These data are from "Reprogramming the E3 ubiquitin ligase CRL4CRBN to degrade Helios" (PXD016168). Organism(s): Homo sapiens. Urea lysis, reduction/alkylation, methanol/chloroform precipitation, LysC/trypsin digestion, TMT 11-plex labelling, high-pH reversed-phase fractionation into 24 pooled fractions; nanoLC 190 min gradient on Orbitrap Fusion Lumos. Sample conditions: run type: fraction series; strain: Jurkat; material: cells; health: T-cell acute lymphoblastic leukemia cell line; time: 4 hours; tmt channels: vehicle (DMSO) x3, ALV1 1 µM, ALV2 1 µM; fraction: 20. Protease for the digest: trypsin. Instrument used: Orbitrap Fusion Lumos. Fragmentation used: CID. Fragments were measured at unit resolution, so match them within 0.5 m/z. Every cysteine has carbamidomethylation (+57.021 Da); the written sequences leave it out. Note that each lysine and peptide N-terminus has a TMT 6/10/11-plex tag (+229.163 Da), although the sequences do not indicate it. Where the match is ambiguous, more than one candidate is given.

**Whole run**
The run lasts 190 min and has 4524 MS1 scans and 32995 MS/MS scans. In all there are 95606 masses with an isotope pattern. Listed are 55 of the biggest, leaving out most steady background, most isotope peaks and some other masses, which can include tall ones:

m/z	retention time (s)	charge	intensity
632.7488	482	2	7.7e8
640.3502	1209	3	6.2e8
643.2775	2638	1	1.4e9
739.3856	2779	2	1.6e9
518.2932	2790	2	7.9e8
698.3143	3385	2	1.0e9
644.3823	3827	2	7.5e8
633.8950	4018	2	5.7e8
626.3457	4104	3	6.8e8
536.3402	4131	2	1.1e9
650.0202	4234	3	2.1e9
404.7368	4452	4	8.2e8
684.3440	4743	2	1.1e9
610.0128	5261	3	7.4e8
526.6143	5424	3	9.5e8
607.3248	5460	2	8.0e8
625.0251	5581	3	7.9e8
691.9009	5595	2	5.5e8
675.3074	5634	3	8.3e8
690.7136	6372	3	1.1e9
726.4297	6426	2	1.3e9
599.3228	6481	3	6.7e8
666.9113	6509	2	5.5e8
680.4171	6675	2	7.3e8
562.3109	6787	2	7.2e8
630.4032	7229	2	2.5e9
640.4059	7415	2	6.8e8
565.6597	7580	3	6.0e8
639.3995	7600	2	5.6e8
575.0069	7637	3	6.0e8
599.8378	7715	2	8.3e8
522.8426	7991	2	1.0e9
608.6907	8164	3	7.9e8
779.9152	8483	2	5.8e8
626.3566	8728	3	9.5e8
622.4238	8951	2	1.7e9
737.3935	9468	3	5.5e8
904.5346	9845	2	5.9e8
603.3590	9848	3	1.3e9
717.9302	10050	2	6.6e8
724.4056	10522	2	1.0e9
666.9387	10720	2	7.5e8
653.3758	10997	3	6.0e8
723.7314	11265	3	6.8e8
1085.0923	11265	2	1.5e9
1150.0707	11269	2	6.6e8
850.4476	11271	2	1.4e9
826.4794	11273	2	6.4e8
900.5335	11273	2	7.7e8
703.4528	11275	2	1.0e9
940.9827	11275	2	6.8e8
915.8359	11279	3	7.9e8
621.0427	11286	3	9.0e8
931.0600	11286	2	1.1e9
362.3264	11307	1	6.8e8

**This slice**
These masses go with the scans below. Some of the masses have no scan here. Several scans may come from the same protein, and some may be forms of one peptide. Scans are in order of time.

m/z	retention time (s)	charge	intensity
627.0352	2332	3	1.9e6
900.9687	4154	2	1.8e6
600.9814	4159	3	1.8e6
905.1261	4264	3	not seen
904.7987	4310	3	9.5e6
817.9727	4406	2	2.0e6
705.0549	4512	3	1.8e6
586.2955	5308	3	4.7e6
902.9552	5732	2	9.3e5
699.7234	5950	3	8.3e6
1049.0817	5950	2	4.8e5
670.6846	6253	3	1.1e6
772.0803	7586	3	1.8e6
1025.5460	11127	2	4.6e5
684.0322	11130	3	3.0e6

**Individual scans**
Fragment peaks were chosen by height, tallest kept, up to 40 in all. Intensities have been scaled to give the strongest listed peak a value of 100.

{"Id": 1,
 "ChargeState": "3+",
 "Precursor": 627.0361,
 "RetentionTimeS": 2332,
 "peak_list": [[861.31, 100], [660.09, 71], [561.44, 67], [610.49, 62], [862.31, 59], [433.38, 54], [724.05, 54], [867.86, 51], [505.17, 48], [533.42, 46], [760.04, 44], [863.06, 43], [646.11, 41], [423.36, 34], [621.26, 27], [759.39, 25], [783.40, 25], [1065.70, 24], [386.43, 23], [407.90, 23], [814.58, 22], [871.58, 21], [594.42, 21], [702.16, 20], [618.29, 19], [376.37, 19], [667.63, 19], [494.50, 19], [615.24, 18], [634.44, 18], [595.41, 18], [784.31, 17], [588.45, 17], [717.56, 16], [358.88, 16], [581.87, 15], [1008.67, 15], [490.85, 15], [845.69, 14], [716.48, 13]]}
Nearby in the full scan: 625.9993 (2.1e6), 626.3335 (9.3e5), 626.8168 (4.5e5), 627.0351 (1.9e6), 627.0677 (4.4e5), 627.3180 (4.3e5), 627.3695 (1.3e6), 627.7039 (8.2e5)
Interpreted peaks: 660.09 = b8(2+), 561.44 = y3, 610.49 = b7(2+), 433.38 = y2, 724.05 = b9(2+), 505.17 = b4(2+), 533.42 = b5(2+), 423.36 = b3(2+), 621.26 = precursor-H2O(3+), 1065.70 = b5, 407.90 = y6(2+), 814.58 = y6, 871.58 = y7, 376.37 = y1, 717.56 = y5, 358.88 = b2(2+), 581.87 = b6(2+), 1008.67 = b4, 845.69 = b3, 716.48 = b2
Match: KEEYGPGVQGK
Reliability: secure
Source protein: Centrosomal protein POC5 (POC5, Q8NA72)

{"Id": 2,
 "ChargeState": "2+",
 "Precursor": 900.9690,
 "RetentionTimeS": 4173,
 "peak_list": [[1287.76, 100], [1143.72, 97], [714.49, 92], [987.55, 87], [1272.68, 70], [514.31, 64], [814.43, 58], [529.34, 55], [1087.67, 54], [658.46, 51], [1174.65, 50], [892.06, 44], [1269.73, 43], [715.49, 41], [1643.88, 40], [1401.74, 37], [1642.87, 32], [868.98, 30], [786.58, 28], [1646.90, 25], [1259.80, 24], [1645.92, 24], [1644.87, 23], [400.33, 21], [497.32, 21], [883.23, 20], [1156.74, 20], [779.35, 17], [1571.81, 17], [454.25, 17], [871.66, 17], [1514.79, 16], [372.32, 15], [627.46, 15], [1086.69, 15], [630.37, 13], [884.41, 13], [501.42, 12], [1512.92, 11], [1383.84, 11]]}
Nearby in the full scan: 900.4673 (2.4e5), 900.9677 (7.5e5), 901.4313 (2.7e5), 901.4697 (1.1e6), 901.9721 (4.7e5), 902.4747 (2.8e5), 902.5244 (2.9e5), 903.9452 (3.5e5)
Interpreted peaks: 1287.76 = b11, 1143.72 = y13, 714.49 = y8, 987.55 = y11, 1272.68 = y14, 514.31 = y6, 814.43 = b6, 529.34 = b3, 1087.67 = b9, 658.46 = b4, 1174.65 = b10, 892.06 = precursor-H2O(2+), 1269.73 = b11-H2O, 1401.74 = y15, 786.58 = a6, 1259.80 = a11, 400.33 = b2, 497.32 = y6-NH3, 1156.74 = b10-H2O, 1514.79 = y16, 372.32 = a2, 627.46 = y7, 1086.69 = y12, 630.37 = a4, 501.42 = a3, 1512.92 = b14
Match: GLEEGVSGESLPGAGGR
Reliability: secure
Source protein: Codanin-1 (CDAN1, Q8IWY9)

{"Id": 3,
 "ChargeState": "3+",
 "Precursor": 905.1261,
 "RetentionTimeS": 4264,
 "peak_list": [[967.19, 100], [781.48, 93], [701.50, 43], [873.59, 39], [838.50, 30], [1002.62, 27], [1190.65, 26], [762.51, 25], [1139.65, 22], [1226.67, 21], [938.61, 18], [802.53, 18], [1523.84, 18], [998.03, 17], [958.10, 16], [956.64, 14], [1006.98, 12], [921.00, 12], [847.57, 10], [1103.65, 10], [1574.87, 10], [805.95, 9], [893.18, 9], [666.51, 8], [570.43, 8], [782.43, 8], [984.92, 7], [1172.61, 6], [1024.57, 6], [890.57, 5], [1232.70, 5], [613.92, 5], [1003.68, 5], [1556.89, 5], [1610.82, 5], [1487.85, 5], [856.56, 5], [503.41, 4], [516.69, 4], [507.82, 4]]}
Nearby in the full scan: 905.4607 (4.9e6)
Interpreted peaks: 967.19 = y19(2+), 781.48 = b5, 701.50 = y6, 873.59 = y8, 838.50 = b6, 1002.62 = y9, 1190.65 = b10, 762.51 = y14(2+), 1139.65 = y10, 1226.67 = y11, 938.61 = y18(2+), 802.53 = y7, 1523.84 = y14, 998.03 = b18-H2O(2+), 958.10 = y19-H2O(2+), 956.64 = b17(2+), 1006.98 = b18(2+), 921.00 = b16(2+), 847.57 = b15-H2O(2+), 1103.65 = b9, 1574.87 = b14, 805.95 = y15(2+), 666.51 = b4, 570.43 = y10(2+), 782.43 = b5 isotope, 1172.61 = b10-H2O, 1024.57 = y20(2+), 613.92 = y11(2+), 1003.68 = y9 isotope, 1556.89 = b14-H2O, 1610.82 = y15, 1487.85 = b13, 503.41 = b3
Match: TATYN[Deamidated]GPPASPSLSHEATPLSQTR
Reliability: secure
Source protein: MAP/microtubule affinity-regulating kinase 3 (MARK3, P27448)

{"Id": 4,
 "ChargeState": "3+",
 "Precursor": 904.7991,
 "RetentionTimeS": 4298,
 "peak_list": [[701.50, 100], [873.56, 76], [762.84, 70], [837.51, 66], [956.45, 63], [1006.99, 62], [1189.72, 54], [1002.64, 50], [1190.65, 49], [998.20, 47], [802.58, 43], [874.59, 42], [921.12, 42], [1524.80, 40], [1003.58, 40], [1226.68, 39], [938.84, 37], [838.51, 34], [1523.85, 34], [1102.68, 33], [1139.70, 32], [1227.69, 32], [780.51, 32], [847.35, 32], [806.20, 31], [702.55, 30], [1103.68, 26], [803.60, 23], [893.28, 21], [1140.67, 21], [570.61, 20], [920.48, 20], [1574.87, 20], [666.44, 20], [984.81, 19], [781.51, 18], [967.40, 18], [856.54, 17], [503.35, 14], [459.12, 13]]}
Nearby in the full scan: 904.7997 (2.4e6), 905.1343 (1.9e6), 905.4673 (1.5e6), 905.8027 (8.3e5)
Relative to scan 3, the neutral mass is about 0.98 Da lighter. Shared peaks include that scan's y10, y10(2+), y11, y14, y14(2+), y15(2+), y18(2+) and y19(2+).
Interpreted peaks: 701.50 = y6, 873.56 = y8, 762.84 = y14(2+), 837.51 = b6, 956.45 = b17(2+), 1006.99 = b18(2+), 1189.72 = b10, 1002.64 = y9, 1190.65 = b10 isotope, 802.58 = y7, 874.59 = y8 isotope, 1003.58 = y9 isotope, 1226.68 = y11, 938.84 = y18(2+), 838.51 = b6 isotope, 1523.85 = y14, 1102.68 = b9, 1139.70 = y10, 1227.69 = y11 isotope, 780.51 = b5, 806.20 = y15(2+), 702.55 = y6 isotope, 1103.68 = b9 isotope, 803.60 = y7 isotope, 1140.67 = y10 isotope, 570.61 = y10(2+), 920.48 = b16(2+), 666.44 = b4, 781.51 = b5 isotope, 967.40 = y19(2+), 503.35 = b3
Match: TATYNGPPASPSLSHEATPLSQTR
Reliability: secure
Source protein: MAP/microtubule affinity-regulating kinase 3 (MARK3, P27448)

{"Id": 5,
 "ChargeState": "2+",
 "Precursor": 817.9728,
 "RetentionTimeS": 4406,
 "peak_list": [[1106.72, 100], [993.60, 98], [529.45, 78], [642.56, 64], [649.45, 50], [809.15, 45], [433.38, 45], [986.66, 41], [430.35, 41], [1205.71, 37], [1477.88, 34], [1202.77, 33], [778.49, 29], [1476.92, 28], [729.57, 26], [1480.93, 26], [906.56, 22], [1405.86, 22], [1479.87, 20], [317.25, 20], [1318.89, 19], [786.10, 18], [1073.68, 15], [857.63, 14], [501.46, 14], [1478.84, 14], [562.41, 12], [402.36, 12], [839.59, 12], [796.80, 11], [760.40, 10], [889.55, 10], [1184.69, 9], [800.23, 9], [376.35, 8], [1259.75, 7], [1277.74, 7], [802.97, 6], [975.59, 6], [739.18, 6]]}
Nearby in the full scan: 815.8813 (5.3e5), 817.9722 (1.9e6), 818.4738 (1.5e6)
Interpreted peaks: 1106.72 = y8, 993.60 = y7, 529.45 = b3, 642.56 = b4, 649.45 = y4, 809.15 = precursor-H2O(2+), 433.38 = y2, 986.66 = b7, 430.35 = b2, 1205.71 = y9, 1202.77 = b9, 778.49 = y5, 729.57 = b5, 906.56 = y6, 317.25 = b1, 1318.89 = y10, 1073.68 = b8, 857.63 = b6, 501.46 = a3, 562.41 = y3, 402.36 = a2, 839.59 = b6-H2O, 760.40 = y5-H2O, 889.55 = y6-NH3, 1184.69 = b9-H2O, 376.35 = y1, 1259.75 = b10, 975.59 = y7-H2O
Match: SLVLSQESEGK
Reliability: secure
Source protein: Codanin-1 (CDAN1, Q8IWY9)

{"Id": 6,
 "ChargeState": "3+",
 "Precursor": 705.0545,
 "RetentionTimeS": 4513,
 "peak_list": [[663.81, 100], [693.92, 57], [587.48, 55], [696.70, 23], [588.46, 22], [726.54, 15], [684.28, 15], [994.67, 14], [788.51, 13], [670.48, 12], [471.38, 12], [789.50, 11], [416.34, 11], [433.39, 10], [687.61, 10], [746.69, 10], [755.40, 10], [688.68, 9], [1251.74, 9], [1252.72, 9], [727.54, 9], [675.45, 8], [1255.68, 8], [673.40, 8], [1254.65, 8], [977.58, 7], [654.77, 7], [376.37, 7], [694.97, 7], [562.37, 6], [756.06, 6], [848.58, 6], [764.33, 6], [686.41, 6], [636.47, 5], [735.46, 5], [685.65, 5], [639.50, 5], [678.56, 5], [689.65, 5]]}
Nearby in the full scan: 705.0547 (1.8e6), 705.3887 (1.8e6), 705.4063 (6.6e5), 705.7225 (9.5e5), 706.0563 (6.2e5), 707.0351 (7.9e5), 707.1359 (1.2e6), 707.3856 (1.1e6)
Interpreted peaks: 663.81 = b12(2+), 693.92 = y11(2+), 587.48 = y3, 588.46 = y3 isotope, 726.54 = b6, 788.51 = y5, 471.38 = b3, 727.54 = b6 isotope, 1254.65 = b11, 376.37 = y1, 848.58 = y15-H2O(2+), 685.65 = y11-H2O(2+), 639.50 = b5
Match: GIAPASPM[Oxidation]LGNASNPNK
Reliability: probable
Source protein: MAP/microtubule affinity-regulating kinase 3 (MARK3, P27448)

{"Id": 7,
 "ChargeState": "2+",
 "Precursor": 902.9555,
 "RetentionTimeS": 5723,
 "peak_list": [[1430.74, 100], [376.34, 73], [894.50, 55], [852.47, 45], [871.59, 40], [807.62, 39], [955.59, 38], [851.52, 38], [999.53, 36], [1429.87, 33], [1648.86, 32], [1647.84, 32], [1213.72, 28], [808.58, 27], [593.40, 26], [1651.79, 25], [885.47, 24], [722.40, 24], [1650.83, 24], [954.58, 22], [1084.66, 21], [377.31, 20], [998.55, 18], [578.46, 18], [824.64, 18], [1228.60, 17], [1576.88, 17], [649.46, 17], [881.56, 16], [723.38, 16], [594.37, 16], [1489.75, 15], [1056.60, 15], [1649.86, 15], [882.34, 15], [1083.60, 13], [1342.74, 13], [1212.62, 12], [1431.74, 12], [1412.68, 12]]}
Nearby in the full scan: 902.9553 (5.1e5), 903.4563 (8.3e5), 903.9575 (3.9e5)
Interpreted peaks: 376.34 = y1, 807.62 = y6, 851.52 = b5, 1429.87 = b11, 593.40 = b3, 722.40 = b4, 954.58 = y7, 377.31 = y1 isotope, 998.55 = b6, 578.46 = y3, 649.46 = y4, 1083.60 = y8, 1212.62 = y9
Match: SFEEEFGTASDK
Reliability: secure
Source protein: Crooked neck-like protein 1 (CRNKL1, Q9BZJ0)

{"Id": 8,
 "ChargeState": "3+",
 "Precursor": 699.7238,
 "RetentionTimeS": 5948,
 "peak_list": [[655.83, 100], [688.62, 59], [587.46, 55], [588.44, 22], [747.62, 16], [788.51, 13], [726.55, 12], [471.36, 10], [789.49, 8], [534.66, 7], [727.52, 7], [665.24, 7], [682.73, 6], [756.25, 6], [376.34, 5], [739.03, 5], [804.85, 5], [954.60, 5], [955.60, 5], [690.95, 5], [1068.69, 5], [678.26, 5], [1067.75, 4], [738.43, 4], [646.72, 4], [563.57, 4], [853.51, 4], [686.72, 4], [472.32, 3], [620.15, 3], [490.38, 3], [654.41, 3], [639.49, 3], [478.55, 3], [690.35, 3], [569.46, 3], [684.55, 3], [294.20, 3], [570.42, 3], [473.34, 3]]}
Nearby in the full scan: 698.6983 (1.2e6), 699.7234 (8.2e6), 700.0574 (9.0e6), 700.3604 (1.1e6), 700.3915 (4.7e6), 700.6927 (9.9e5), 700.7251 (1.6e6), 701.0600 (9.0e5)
Relative to scan 6, the neutral mass is about 15.99 Da lighter. The peaks in common include that scan's b3, b5, b6, y1, y3 and y5. Shifted by that mass, divided by the ion's charge: scan 6's b12(2+) to 655.83.
Interpreted peaks: 655.83 = b12(2+), 587.46 = y3, 588.44 = y3 isotope, 788.51 = y5, 726.55 = b6, 471.36 = b3, 789.49 = y5 isotope, 727.52 = b6 isotope, 376.34 = y1, 954.60 = b8, 1067.75 = b9, 490.38 = y2, 639.49 = b5, 569.46 = y3-H2O, 294.20 = y3(2+)
Match: GIAPASPMLGNASNPNK
Reliability: secure
Source protein: MAP/microtubule affinity-regulating kinase 3 (MARK3, P27448)

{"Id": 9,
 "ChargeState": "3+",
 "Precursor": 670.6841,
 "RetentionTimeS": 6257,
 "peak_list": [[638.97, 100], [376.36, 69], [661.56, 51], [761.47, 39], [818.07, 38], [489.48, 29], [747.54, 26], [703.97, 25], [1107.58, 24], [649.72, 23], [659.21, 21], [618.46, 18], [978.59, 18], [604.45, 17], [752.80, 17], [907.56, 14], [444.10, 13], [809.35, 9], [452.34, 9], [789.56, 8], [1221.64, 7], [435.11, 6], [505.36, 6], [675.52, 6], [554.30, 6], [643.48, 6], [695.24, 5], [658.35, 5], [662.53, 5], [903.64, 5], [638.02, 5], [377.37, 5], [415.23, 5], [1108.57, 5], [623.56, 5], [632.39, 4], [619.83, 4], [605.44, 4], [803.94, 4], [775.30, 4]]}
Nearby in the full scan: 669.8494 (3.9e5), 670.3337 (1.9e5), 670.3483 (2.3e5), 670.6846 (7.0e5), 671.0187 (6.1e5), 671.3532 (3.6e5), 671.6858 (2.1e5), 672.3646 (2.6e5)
Interpreted peaks: 376.36 = y1, 661.56 = y4, 761.47 = b11(2+), 818.07 = b12(2+), 489.48 = y2, 747.54 = b4, 703.97 = b10(2+), 1107.58 = b7, 618.46 = b3, 978.59 = b6, 604.45 = y3, 907.56 = b5, 452.34 = y6(2+), 789.56 = y5, 1221.64 = b8, 505.36 = b2, 675.52 = b9(2+), 554.30 = b7(2+), 643.48 = y4-H2O, 662.53 = y4 isotope, 903.64 = y6, 377.37 = y1 isotope, 1108.57 = b7 isotope, 623.56 = y9-H2O(2+), 632.39 = y9(2+), 605.44 = y3 isotope
Match: QFLECAQ[Deamidated]NQGDIK
Reliability: secure
Source protein: Coiled-coil-helix-coiled-coil-helix domain-containing protein 2 (CHCHD2, Q9Y6H1) (or a close relative)

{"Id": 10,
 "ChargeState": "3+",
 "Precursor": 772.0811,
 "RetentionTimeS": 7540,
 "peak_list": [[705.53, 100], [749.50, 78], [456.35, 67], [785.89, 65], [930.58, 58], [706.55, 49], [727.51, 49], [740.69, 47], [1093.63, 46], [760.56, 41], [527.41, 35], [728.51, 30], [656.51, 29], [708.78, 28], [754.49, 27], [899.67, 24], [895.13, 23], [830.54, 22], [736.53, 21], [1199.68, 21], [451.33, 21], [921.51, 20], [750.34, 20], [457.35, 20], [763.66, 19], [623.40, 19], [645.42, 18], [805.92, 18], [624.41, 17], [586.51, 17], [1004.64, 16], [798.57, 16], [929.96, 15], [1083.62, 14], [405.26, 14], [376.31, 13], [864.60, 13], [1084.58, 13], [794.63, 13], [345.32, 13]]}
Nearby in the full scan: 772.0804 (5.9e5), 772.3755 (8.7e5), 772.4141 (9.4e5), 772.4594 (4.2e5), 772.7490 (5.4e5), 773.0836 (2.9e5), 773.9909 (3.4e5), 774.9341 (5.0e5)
Interpreted peaks: 705.53 = b4, 456.35 = y4, 706.55 = b4 isotope, 727.51 = y7, 527.41 = y5, 728.51 = y7 isotope, 656.51 = y6, 708.78 = y14(2+) or b11(2+), 899.67 = b6 or y9, 457.35 = y4 isotope, 798.57 = y8, 929.96 = b16(2+), 794.63 = b13(2+)
Match: SQLFPPTEAQSTAAEAPLAR
Reliability: probable
Source protein: Codanin-1 (CDAN1, Q8IWY9)

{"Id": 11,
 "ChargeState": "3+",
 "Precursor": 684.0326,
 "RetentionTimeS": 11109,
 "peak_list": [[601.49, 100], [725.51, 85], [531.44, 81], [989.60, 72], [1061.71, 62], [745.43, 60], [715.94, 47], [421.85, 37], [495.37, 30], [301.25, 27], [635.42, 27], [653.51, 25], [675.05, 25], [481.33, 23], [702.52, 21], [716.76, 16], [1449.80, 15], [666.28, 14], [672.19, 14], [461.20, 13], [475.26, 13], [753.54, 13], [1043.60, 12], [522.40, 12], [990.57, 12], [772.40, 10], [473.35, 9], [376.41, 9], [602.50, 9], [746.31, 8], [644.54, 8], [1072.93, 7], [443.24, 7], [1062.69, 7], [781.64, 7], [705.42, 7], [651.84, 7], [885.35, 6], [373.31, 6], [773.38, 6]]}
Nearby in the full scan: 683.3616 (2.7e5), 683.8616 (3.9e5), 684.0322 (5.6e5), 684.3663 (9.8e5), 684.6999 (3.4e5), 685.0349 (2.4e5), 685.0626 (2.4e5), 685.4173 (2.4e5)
Interpreted peaks: 601.49 = y3, 725.51 = b10(2+), 531.44 = y7(2+), 989.60 = b6, 1061.71 = y7, 745.43 = b4, 421.85 = b5(2+), 495.37 = b6(2+), 301.25 = y3(2+), 653.51 = y9(2+), 675.05 = b9(2+), 702.52 = y4, 1449.80 = b10, 522.40 = y7-H2O(2+), 990.57 = b6 isotope, 376.41 = y1, 602.50 = y3 isotope, 746.31 = b4 isotope, 644.54 = y9-H2O(2+), 1062.69 = y7 isotope, 373.31 = b4(2+)
Match: QSWNPFPDFTPQK
Reliability: probable
Source protein: Zinc fingers and homeoboxes protein 1 (ZHX1, Q9UKY1)

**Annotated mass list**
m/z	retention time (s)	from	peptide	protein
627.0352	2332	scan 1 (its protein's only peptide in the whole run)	KEEYGPGVQGK	POC5 (rests on one peptide)
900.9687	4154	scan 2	GLEEGVSGESLPGAGGR	CDAN1
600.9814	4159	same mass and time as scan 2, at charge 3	GLEEGVSGESLPGAGGR	CDAN1
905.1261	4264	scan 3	TATYN[Deamidated]GPPASPSLSHEATPLSQTR	MARK3
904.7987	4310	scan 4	TATYNGPPASPSLSHEATPLSQTR	MARK3
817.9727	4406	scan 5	SLVLSQESEGK	CDAN1
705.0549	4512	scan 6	GIAPASPM[Oxidation]LGNASNPNK	MARK3
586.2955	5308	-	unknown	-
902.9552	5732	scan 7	SFEEEFGTASDK	CRNKL1
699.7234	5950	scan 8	GIAPASPMLGNASNPNK	MARK3
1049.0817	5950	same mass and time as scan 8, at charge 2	GIAPASPMLGNASNPNK	MARK3
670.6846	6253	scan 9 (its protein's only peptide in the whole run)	QFLECAQ[Deamidated]NQGDIK	CHCHD2 (or a close relative) (rests on one peptide)
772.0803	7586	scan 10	SQLFPPTEAQSTAAEAPLAR	CDAN1
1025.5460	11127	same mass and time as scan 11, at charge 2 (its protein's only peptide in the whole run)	QSWNPFPDFTPQK	ZHX1 (rests on one peptide)
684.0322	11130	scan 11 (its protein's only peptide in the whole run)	QSWNPFPDFTPQK	ZHX1 (rests on one peptide)

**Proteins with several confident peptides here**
- Scans 2, 5 and 10: 3 peptides of Codanin-1 (CDAN1, Q8IWY9). These scans cover residues 98-117, 135-151 and 726-736 of its 1227 residues.
- Scans 3, 4, 6 and 8: 2 peptides of MAP/microtubule affinity-regulating kinase 3 (MARK3, P27448). These scans cover residues 464-480 and 574-597 of its 753 residues.